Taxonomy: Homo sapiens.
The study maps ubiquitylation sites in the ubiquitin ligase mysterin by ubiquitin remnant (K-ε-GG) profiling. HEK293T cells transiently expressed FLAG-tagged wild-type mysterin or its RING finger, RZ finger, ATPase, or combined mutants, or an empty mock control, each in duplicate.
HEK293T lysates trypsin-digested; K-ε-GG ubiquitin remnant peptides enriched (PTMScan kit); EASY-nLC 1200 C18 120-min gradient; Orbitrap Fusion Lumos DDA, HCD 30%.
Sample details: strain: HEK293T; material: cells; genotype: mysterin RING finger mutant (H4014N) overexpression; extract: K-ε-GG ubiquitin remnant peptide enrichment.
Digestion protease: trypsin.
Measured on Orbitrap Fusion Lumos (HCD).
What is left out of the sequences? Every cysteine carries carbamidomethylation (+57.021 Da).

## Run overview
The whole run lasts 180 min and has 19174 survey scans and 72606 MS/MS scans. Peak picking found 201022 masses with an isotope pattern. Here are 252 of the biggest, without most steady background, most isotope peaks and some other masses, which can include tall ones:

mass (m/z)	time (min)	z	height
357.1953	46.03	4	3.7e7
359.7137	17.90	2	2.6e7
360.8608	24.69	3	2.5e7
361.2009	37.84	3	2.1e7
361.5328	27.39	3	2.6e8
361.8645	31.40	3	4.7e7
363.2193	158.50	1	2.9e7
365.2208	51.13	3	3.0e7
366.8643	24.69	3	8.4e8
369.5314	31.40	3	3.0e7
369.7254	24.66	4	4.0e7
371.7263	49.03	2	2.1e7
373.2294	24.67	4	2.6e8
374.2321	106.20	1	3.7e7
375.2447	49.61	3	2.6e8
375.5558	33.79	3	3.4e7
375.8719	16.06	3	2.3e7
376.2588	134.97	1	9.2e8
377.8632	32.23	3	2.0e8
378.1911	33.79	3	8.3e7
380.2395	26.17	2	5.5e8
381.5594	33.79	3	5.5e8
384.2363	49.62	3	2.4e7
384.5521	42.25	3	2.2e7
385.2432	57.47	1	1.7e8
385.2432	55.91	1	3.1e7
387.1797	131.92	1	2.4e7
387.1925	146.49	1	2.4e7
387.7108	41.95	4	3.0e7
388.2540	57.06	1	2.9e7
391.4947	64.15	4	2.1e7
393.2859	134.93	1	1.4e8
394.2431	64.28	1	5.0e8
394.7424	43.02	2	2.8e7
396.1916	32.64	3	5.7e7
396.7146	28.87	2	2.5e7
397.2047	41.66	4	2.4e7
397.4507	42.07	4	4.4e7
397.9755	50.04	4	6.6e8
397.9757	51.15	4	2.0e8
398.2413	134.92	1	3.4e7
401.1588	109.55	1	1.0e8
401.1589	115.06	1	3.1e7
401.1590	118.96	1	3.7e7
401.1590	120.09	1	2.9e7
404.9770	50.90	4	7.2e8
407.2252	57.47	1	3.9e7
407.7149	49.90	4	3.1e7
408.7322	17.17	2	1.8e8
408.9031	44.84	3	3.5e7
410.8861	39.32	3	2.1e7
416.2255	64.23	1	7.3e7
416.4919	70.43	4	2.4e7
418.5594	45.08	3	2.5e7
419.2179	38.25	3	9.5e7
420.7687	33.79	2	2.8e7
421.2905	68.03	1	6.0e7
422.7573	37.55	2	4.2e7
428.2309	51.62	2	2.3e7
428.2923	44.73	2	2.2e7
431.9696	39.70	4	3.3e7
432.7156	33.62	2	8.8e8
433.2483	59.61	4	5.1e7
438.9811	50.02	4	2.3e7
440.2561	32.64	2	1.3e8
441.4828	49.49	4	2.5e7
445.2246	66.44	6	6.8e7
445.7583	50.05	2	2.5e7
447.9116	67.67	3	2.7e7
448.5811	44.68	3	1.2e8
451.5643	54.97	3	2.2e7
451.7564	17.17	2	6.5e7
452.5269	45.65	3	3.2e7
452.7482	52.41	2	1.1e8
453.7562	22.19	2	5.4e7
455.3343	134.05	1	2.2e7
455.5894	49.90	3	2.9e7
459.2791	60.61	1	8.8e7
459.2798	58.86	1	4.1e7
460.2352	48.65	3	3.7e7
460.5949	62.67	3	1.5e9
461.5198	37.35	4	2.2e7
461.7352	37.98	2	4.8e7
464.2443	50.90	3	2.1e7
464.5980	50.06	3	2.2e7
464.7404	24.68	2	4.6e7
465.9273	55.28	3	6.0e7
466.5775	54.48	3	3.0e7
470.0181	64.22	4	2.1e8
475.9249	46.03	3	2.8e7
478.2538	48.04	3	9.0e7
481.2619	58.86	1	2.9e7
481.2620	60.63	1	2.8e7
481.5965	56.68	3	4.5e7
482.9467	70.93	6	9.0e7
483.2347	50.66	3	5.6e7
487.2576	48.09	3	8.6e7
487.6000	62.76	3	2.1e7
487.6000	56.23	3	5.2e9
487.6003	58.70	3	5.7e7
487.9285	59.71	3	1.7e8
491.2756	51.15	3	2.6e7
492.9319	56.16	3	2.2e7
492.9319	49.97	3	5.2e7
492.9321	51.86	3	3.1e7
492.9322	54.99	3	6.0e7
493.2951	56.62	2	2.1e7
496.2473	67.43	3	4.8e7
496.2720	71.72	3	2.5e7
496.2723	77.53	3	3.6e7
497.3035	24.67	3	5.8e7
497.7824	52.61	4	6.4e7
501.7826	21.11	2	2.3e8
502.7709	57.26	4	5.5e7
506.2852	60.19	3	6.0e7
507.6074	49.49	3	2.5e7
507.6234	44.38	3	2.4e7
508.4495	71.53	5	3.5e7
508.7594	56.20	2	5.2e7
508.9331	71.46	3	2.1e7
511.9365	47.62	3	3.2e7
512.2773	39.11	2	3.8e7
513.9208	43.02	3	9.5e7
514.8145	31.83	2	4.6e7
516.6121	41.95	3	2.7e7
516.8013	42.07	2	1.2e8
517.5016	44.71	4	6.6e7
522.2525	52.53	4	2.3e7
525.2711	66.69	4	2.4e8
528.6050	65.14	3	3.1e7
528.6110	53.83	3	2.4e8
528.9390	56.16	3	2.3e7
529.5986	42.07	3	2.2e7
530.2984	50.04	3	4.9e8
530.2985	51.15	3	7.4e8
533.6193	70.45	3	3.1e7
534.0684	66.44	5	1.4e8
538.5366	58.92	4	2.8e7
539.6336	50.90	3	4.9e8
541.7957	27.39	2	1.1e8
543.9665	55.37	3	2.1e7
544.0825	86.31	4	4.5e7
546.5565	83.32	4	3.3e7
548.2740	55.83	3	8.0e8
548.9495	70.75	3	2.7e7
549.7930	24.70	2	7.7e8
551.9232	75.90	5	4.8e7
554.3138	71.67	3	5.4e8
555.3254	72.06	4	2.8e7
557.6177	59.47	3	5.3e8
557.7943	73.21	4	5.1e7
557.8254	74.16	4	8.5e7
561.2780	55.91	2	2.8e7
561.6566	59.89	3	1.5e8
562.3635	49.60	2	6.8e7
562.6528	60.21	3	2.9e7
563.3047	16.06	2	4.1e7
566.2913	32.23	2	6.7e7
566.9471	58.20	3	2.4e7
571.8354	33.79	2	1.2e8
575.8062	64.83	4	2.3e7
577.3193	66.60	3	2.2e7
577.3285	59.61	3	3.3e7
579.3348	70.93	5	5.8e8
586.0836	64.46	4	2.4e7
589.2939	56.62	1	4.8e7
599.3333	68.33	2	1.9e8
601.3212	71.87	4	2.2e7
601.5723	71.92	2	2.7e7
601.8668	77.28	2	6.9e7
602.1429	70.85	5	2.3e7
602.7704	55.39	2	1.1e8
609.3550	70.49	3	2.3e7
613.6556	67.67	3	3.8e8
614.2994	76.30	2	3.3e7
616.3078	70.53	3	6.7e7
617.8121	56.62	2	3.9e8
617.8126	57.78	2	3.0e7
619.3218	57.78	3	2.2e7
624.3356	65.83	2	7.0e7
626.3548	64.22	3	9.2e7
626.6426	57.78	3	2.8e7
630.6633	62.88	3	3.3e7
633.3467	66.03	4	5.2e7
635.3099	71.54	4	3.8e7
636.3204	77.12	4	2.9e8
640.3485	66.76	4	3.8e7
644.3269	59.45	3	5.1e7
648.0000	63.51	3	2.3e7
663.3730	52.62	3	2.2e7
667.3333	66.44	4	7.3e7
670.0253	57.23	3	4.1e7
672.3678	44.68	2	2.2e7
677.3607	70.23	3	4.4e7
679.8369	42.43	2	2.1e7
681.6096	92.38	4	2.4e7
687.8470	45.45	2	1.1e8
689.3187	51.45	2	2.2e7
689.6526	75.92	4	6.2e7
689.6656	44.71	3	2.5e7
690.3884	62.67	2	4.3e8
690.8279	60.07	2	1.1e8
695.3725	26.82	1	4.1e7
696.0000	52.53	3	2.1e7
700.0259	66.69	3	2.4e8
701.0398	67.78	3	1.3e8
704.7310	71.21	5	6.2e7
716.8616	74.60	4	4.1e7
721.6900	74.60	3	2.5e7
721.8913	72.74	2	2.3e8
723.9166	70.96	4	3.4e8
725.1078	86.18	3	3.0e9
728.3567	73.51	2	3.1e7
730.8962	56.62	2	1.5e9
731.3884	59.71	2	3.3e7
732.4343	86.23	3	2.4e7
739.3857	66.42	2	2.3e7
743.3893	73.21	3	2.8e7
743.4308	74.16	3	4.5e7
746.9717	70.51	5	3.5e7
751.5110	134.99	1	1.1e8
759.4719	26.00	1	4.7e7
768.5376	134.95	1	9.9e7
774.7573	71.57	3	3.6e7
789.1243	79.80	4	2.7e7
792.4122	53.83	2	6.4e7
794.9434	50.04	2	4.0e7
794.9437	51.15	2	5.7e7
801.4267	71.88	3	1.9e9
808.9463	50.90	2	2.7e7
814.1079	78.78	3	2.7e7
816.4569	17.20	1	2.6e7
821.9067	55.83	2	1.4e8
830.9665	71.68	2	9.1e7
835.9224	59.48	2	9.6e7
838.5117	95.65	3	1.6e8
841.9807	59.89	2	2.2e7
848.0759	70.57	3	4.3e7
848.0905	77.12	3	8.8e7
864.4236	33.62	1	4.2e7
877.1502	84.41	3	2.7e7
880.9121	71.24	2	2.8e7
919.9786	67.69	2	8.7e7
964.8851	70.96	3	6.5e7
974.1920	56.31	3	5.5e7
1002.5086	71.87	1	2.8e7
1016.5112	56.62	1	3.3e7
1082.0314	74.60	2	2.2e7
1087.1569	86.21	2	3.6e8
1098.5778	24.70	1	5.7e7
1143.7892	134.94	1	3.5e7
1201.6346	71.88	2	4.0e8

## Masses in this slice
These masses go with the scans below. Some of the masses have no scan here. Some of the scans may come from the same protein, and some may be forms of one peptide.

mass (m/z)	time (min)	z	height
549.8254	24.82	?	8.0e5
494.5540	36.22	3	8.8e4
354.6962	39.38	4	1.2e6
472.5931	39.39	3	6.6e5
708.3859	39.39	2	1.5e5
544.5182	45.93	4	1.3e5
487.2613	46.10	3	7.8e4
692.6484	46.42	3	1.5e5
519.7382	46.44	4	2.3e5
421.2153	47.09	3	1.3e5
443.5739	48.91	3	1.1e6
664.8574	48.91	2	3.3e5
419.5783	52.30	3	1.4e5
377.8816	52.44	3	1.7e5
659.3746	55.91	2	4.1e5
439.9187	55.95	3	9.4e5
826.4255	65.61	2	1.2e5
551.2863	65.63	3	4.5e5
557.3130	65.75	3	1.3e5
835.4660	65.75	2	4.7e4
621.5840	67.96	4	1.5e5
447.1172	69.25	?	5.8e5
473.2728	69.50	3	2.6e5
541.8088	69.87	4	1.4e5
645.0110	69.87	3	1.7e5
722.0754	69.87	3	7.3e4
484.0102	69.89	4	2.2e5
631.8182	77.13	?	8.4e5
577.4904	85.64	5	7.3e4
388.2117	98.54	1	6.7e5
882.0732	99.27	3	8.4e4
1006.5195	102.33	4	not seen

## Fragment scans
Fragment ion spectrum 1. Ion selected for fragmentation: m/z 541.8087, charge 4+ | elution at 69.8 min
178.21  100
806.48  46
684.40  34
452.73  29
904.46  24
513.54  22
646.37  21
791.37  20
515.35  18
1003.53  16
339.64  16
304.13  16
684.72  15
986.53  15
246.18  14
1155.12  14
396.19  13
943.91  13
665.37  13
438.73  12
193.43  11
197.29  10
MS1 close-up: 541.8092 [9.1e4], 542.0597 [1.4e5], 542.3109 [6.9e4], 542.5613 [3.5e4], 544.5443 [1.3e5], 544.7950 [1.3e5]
Leading candidate: IPEDQHALLVK[+114.0429]YQGLVVK - 0.90
Ion assignments:
246.18	y2
396.19	b7^2
452.73	b8^2
513.54	y17^4
515.35	y5
791.37	b7
806.48	y7
904.46	b8

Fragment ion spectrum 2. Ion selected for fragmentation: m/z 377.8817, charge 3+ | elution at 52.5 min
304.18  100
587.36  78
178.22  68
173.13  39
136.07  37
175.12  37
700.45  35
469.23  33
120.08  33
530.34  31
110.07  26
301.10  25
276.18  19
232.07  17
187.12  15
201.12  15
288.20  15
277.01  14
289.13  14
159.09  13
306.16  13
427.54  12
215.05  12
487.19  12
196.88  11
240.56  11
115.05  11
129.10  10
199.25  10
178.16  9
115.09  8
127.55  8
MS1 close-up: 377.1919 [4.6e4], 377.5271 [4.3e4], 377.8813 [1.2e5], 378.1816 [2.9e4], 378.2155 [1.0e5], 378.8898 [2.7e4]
Leading candidate: ACSLLGK[+114.0429]LR - 0.99
Ion assignments:
175.12	y1
232.07	b2
288.20	y2
301.10	b3-18
530.34	y3
587.36	y4
700.45	y5

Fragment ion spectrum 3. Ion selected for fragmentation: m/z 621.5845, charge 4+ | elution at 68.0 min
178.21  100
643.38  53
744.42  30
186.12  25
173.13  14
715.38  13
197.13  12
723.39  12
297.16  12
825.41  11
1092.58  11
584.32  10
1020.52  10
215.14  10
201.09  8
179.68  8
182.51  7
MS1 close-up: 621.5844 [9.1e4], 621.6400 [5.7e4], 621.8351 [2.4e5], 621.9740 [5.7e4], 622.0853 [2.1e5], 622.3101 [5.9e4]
Leading candidate: QLEVVHTLDGK[+114.0429]EYITPAQISK - 0.60
Ion assignments:
297.16	internal PAQ
643.38	y6
723.39	b12-18^2
744.42	y7
1092.58	b10

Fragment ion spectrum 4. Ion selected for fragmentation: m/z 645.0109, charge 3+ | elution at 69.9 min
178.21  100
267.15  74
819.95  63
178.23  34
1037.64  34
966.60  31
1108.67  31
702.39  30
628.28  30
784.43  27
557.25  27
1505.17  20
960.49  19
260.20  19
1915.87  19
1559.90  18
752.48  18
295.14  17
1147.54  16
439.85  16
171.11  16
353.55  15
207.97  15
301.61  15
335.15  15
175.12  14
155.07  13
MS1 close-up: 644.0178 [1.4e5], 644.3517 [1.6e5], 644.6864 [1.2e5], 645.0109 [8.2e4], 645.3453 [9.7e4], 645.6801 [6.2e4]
Leading candidate: FFADDTQAALTK[+114.0429]HLLK - 0.90
Ion assignments:
260.20	y2
267.15	a2
295.14	b2
752.48	y5
784.43	y13^2
819.95	y14^2
966.60	y7
1037.64	y8
1108.67	y9

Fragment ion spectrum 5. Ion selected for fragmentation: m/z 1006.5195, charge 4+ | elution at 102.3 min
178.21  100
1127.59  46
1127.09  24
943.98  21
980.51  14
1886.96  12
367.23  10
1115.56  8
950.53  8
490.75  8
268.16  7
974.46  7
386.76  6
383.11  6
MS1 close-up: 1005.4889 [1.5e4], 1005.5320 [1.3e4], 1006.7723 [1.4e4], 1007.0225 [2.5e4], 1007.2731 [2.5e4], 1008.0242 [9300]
Leading candidate: THLSEEVLAMLSASSTLPAVVPAGCSSK[+114.0429]IQPLDVCIK - 0.45 / THLSEEVLAMLSASSTLPAVVPAGCSSKIQPLDVCIK[+114.0429] - 0.15
Ion assignments (best match):
367.23	internal PAVV
490.75	b9^2
943.98	y16^2
980.51	b9
1127.09	y20^2
1127.59	y20^2 isotope
1886.96	y16

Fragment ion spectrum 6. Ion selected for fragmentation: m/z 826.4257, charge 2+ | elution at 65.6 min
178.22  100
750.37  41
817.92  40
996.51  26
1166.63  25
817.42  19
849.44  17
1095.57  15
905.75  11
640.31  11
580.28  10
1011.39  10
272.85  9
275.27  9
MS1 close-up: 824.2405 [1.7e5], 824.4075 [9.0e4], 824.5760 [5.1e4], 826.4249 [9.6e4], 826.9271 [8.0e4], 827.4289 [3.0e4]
Leading candidate: QDK[+114.0429]AVFVPDIYSR - 0.90
Ion assignments:
750.37	y6
817.42	precursor-18^2
817.92	precursor-17^2
849.44	y7
996.51	y8
1095.57	y9
1166.63	y10

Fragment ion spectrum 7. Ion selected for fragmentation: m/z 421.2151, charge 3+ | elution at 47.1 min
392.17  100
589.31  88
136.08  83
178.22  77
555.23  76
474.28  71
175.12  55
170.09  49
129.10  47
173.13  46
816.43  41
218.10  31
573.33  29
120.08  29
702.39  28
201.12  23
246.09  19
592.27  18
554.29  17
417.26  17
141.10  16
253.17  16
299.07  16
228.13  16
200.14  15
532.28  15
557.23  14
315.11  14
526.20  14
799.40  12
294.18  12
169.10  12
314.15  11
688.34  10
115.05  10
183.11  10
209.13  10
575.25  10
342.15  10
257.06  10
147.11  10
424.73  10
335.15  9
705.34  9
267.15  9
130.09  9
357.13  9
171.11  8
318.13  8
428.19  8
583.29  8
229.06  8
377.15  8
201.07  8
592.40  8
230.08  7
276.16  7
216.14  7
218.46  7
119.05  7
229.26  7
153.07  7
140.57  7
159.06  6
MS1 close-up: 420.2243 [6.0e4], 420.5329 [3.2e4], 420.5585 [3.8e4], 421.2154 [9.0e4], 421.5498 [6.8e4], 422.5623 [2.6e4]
Leading candidate: NMSLNIDGK[+114.0429]R - 0.99
Ion assignments:
175.12	y1
209.13	y2^2
218.10	a2
229.06	b2-17
246.09	b2
315.11	b3-18
417.26	y2
428.19	b4-18
474.28	y3
589.31	y4
702.39	y5
799.40	y6-17
816.43	y6

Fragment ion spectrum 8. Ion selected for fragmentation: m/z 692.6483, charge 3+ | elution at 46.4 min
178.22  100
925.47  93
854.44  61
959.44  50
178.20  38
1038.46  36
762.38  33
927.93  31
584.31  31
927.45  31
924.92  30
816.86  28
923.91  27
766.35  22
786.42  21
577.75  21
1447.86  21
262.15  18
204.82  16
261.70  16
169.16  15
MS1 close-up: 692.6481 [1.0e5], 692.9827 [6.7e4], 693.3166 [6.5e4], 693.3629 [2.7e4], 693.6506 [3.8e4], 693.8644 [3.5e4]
Leading candidate: GTADVTHDLQEM[+15.9949]K[+114.0429]EESR - 0.90
Ion assignments:
262.15	y2
762.38	y5
766.35	y11^2
816.86	y12^2
923.91	y14^2
959.44	y15^2
1038.46	y7

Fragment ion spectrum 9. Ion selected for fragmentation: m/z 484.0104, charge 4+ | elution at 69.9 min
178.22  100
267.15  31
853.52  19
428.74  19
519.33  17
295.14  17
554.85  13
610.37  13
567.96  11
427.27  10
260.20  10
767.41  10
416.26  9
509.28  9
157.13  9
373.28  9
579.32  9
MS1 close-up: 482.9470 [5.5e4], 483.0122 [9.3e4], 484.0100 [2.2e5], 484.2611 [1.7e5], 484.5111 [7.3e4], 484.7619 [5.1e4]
Leading candidate: FFADDTQAALTK[+114.0429]HLLK - 0.90
Ion assignments:
260.20	y2
267.15	a2
295.14	b2
373.28	y3
427.27	y6^2
519.33	y8^2
554.85	y9^2
610.37	y10-17^2
853.52	y6

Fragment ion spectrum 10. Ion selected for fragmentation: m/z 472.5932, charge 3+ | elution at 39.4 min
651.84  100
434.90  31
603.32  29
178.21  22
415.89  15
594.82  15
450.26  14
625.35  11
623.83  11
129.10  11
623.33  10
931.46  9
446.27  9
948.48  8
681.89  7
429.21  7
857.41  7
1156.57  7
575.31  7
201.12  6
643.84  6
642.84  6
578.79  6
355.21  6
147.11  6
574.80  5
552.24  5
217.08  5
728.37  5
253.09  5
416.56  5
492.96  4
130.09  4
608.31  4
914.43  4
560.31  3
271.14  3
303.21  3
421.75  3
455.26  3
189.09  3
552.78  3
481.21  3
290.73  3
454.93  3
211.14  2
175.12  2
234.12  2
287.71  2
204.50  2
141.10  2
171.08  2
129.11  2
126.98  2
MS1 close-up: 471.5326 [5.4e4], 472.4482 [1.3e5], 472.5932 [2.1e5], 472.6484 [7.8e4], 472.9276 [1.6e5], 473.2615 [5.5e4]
Leading candidate: IPTRPFEEGK[+114.0429]K - 0.99
Ion assignments:
129.10	y1-18
130.09	y1-17
147.11	y1
211.14	b2
355.21	internal PTR
434.90	y10^3
446.27	y3
552.78	y8^2
575.31	y4
603.32	y9^2
642.84	y10-18^2
651.84	y10^2
728.37	internal PTRPFE
931.46	y7-17
948.48	y7

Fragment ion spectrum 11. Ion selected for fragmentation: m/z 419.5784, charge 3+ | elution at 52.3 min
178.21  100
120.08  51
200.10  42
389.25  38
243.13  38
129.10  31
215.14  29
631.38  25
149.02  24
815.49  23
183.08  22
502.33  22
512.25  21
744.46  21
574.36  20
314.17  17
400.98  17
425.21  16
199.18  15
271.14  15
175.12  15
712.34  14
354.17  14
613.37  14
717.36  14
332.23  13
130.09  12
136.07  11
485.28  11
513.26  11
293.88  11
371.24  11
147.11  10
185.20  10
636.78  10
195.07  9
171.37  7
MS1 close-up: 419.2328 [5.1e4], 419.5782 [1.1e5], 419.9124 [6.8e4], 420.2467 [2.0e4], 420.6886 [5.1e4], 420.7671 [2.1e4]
Leading candidate: AQLEALELK[+114.0429]K - 0.99
Ion assignments:
129.10	y1-18
130.09	y1-17
147.11	y1
183.08	b2-17
200.10	b2
314.17	internal LEA
371.24	y2-18
389.25	y2
425.21	b4-17
502.33	y3
513.26	b5
613.37	y4-18
631.38	y4
744.46	y5
815.49	y6

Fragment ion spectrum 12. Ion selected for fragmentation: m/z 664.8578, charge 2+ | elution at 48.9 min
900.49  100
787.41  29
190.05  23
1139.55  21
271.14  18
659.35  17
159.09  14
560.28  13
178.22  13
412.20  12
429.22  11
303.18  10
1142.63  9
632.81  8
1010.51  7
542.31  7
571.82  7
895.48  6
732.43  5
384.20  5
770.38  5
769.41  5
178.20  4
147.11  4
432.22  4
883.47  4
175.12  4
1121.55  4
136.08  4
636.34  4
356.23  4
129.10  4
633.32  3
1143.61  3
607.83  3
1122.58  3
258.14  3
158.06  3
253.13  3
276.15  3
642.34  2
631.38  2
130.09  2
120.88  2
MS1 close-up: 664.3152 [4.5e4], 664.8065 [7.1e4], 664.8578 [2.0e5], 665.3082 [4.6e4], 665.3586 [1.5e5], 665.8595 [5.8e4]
Leading candidate: WK[+114.0429]LQVQEQR - 0.99
Ion assignments:
159.09	immonium W
175.12	y1
303.18	y2
356.23	internal K[+114.0429]L
412.20	b2-17
429.22	b2
432.22	y3
542.31	b3
560.28	y4
571.82	y8^2
659.35	y5
770.38	y6-17
787.41	y6
900.49	y7
1142.63	y8

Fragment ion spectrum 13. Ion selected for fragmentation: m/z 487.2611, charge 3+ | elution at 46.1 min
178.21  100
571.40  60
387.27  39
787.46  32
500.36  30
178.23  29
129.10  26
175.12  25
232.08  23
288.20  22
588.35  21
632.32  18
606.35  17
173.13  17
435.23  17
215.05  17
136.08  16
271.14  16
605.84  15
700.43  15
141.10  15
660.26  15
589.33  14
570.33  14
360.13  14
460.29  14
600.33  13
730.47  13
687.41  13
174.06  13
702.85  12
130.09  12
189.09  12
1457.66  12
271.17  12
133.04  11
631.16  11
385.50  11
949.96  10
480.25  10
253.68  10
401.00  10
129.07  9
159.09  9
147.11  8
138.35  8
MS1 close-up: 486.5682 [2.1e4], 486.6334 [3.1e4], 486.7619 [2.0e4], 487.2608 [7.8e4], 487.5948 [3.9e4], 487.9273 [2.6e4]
Leading candidate: ACQAK[+114.0429]SEALVLR - 0.99
Ion assignments:
133.04	immonium C(cam)
175.12	y1
232.08	b2
271.17	y2-17
288.20	y2
360.13	b3
387.27	y3
500.36	y4
571.40	y5
605.84	y10-18^2
700.43	y6
787.46	y7

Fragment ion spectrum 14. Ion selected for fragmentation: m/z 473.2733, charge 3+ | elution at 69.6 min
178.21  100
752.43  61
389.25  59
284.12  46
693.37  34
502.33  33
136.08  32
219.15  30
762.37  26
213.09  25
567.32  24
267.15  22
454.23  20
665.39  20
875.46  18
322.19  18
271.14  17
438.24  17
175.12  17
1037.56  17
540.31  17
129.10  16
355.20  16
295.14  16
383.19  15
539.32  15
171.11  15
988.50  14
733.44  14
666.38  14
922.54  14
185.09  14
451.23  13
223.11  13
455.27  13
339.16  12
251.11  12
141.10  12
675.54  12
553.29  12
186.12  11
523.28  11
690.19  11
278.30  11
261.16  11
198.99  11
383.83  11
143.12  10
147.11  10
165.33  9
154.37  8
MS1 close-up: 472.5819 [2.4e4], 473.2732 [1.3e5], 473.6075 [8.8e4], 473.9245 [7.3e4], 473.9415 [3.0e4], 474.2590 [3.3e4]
Leading candidate: LGIPDAVSYIK[+114.0429]K - 0.98
Ion assignments:
129.10	y1-18
136.08	immonium Y
143.12	a2
147.11	y1
171.11	b2
284.12	internal PDA
383.19	internal GIPD
389.25	y2
502.33	y3
539.32	a6
567.32	b6
665.39	y4
666.38	b7
752.43	y5
922.54	y7
1037.56	y8

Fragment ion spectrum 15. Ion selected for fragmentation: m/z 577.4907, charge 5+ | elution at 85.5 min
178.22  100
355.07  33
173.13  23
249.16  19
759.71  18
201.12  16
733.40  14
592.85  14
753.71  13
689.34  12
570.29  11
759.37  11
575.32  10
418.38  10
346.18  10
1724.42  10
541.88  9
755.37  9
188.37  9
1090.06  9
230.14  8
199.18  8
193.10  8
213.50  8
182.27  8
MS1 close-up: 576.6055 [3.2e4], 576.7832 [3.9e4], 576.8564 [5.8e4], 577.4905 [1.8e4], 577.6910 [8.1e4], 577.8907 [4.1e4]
Leading candidate: unassigned

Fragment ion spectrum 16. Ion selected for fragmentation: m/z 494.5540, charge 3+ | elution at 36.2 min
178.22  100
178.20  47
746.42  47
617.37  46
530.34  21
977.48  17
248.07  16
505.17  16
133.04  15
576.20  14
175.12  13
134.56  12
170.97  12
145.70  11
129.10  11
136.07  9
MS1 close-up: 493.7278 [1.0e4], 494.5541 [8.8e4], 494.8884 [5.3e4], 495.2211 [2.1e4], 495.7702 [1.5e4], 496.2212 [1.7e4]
Leading candidate: SCEQACESLK[+114.0429]R - 0.99
Ion assignments:
133.04	immonium C(cam)
175.12	y1
248.07	b2
505.17	b4
530.34	y3
576.20	b5
617.37	y4
746.42	y5
977.48	y7

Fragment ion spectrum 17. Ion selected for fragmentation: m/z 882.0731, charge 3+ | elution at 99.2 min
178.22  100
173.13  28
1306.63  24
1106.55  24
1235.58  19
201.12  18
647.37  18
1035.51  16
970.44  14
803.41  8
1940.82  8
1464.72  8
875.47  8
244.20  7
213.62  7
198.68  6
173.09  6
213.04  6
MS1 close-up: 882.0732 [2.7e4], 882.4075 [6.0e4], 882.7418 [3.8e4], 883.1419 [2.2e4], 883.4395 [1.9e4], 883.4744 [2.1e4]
Leading candidate: SIEDFISCLDSAAEACDIMVK[+114.0429]R - 0.90
Ion assignments:
173.13	a2
201.12	b2
647.37	y4
875.47	y6
970.44	y16^2
1035.51	y7
1106.55	y8
1235.58	y9
1306.63	y10

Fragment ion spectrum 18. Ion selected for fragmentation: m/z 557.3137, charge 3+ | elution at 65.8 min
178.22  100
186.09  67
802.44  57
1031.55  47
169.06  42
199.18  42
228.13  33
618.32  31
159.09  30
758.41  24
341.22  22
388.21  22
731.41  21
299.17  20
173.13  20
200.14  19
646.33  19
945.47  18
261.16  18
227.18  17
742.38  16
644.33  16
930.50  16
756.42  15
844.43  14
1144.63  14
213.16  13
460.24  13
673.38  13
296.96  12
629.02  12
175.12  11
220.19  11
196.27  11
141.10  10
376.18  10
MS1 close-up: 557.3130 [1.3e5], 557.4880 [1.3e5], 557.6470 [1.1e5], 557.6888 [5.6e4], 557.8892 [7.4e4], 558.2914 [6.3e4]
Leading candidate: GQILNLTQALK[+114.0429]DNK - 0.99
Ion assignments:
169.06	b2-17
186.09	b2
261.16	y2
299.17	b3
341.22	internal ILN
376.18	y3
618.32	y4
731.41	y5
802.44	y6
930.50	y7
1031.55	y8
1144.63	y9

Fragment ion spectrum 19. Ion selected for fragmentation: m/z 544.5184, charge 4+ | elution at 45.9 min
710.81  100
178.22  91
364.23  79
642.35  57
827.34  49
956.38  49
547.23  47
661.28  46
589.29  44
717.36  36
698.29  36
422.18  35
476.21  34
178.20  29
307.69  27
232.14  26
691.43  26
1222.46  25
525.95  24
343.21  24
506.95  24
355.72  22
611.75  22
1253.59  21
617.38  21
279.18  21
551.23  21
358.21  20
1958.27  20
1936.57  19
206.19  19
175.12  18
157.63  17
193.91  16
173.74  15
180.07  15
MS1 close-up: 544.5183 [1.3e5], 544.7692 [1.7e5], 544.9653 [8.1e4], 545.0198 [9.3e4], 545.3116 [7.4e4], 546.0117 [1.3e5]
Leading candidate: K[+114.0429]AEKAIVVEHEEFESCR - 0.55 / KAEK[+114.0429]AIVVEHEEFESCR - 0.40
Ion assignments (best match):
175.12	y1
422.18	y3
547.23	y8^2
551.23	y4
611.75	y9^2
642.35	b5
661.28	y10^2
698.29	y5
710.81	y11^2
827.34	y6
956.38	y7
1222.46	y9

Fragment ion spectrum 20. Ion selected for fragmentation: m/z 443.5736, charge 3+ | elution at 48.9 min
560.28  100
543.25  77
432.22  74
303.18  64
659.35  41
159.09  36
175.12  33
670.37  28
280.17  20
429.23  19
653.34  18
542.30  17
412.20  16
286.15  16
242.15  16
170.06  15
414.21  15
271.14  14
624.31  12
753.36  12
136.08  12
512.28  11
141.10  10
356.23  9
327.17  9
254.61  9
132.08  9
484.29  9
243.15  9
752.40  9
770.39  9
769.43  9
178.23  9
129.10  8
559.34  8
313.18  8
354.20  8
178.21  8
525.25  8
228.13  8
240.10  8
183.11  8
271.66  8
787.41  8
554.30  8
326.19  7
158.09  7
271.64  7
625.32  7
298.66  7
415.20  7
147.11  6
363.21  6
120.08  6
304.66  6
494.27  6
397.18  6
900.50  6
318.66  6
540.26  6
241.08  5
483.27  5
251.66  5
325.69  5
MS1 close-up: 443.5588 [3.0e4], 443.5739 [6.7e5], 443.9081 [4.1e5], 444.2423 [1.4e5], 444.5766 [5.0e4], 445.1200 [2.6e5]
Same neutral mass as scan 12, in a different charge state and at about the same time. The peaks in common include that scan's b3, y1, y2, y3, y4, y5, y6 and y7.
Leading candidate: WK[+114.0429]LQVQEQR - 0.99
Ion assignments:
158.09	y1-17
159.09	immonium W
175.12	y1
228.13	internal QV
242.15	internal LQ
271.64	y4-18^2
271.66	b3^2
286.15	y2-17
303.18	y2
327.17	b4-17^2
356.23	internal K[+114.0429]L
412.20	b2-17
414.21	y3-18
415.20	y3-17
429.23	b2
432.22	y3
484.29	internal K[+114.0429]LQ
542.30	b3
543.25	y4-17
560.28	y4
653.34	b4-17
659.35	y5
670.37	b4
752.40	b5-17
769.43	b5
770.39	y6-17
787.41	y6
900.50	y7

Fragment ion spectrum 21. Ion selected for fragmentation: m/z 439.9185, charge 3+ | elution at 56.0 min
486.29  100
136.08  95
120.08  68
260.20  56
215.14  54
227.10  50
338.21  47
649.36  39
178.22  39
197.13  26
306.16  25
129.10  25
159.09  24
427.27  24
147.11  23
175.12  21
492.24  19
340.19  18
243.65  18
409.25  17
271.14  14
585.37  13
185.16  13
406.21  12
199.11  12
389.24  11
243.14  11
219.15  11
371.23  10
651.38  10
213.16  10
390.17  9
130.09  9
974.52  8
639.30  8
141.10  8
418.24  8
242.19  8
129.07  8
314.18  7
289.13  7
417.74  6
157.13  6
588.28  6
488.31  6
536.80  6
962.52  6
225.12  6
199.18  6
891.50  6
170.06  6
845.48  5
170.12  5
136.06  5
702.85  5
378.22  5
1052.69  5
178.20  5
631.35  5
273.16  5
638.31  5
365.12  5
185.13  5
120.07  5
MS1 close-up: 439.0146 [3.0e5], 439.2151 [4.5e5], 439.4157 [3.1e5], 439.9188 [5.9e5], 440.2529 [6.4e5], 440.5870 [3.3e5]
Leading candidate: EILAK[+114.0429]YPEIK - 0.99
Ion assignments:
129.10	y1-18
130.09	y1-17
136.08	immonium Y
147.11	y1
157.13	internal LA-28
185.13	internal LA
199.11	internal PE-28
215.14	a2
225.12	b2-18
227.10	internal PE
242.19	y2-18
243.14	b2
243.65	y4^2
260.20	y2
314.18	internal AK[+114.0429]
338.21	b3-18
340.19	internal PEI
371.23	y3-18
378.22	internal K[+114.0429]Y-28
389.24	y3
390.17	internal YPE
406.21	internal K[+114.0429]Y
409.25	b4-18
427.27	internal LAK[+114.0429]
486.29	y4
631.35	y5-18
649.36	y5
651.38	b5-18
891.50	y6
962.52	y7

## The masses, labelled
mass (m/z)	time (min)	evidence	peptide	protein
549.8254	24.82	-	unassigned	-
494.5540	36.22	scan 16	SCEQACESLK[+114.0429]R	HELZ
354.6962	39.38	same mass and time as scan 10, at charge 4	IPTRPFEEGK[+114.0429]K	GORASP2
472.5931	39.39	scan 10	IPTRPFEEGK[+114.0429]K	GORASP2
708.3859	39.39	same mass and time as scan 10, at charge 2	IPTRPFEEGK[+114.0429]K	GORASP2
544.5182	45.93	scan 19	K[+114.0429]AEKAIVVEHEEFESCR (site uncertain)	OFD1
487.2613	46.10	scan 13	ACQAK[+114.0429]SEALVLR	OFD1
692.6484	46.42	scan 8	GTADVTHDLQEM[+15.9949]K[+114.0429]EESR	SLC2A1
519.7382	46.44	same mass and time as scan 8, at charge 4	GTADVTHDLQEM[+15.9949]K[+114.0429]EESR	SLC2A1
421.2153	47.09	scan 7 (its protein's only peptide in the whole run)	NMSLNIDGK[+114.0429]R	DIRAS1 (rests on one peptide)
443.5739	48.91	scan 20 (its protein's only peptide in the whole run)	WK[+114.0429]LQVQEQR	TMEM9B (or a close relative) (rests on one peptide)
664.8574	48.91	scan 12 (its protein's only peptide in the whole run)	WK[+114.0429]LQVQEQR	TMEM9B (or a close relative) (rests on one peptide)
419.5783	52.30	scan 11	AQLEALELK[+114.0429]K	HELZ
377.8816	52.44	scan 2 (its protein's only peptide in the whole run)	ACSLLGK[+114.0429]LR	DARS2 (rests on one peptide)
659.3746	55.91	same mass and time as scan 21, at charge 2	EILAK[+114.0429]YPEIK	DEGS1
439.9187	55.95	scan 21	EILAK[+114.0429]YPEIK	DEGS1
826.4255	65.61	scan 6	QDK[+114.0429]AVFVPDIYSR	UFL1
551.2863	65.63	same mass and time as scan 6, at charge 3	QDK[+114.0429]AVFVPDIYSR	UFL1
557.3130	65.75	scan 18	GQILNLTQALK[+114.0429]DNK	PI4K2A
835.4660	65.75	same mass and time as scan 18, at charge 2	GQILNLTQALK[+114.0429]DNK	PI4K2A
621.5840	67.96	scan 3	QLEVVHTLDGK[+114.0429]EYITPAQISK (uncertain)	UFL1, if the peptide is right
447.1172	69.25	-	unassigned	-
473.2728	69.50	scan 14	LGIPDAVSYIK[+114.0429]K	UFL1
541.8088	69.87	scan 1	IPEDQHALLVK[+114.0429]YQGLVVK	UFL1
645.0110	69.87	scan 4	FFADDTQAALTK[+114.0429]HLLK	UFL1
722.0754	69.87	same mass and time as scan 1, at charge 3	IPEDQHALLVK[+114.0429]YQGLVVK	UFL1
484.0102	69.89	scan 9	FFADDTQAALTK[+114.0429]HLLK	UFL1
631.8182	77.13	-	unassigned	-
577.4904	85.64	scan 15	unassigned	-
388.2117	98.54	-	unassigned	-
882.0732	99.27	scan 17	SIEDFISCLDSAAEACDIMVK[+114.0429]R	UFL1
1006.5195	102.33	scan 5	THLSEEVLAMLSASSTLPAVVPAGCSSK[+114.0429]IQPLDVCIK (only a guess)	POGZ, if the peptide is right

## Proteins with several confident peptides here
- Scans 1, 4, 6, 9, 14 and 17: 5 peptides of E3 UFM1-protein ligase 1 (UFL1, O94874). These scans cover residues 239-251, 275-286, 560-575, 634-655 and 720-737 of its 794 residues. Scan 3 may belong here too.
- Scans 11 and 16: 2 peptides of Probable helicase with zinc finger domain (HELZ, P42694). These scans cover residues 9-19 and 1087-1096 of its 1942 residues.
- Scans 13 and 19: 2 peptides of Centriole and centriolar satellite protein OFD1 (OFD1, O75665). These scans cover residues 252-263 and 488-504 of its 1012 residues.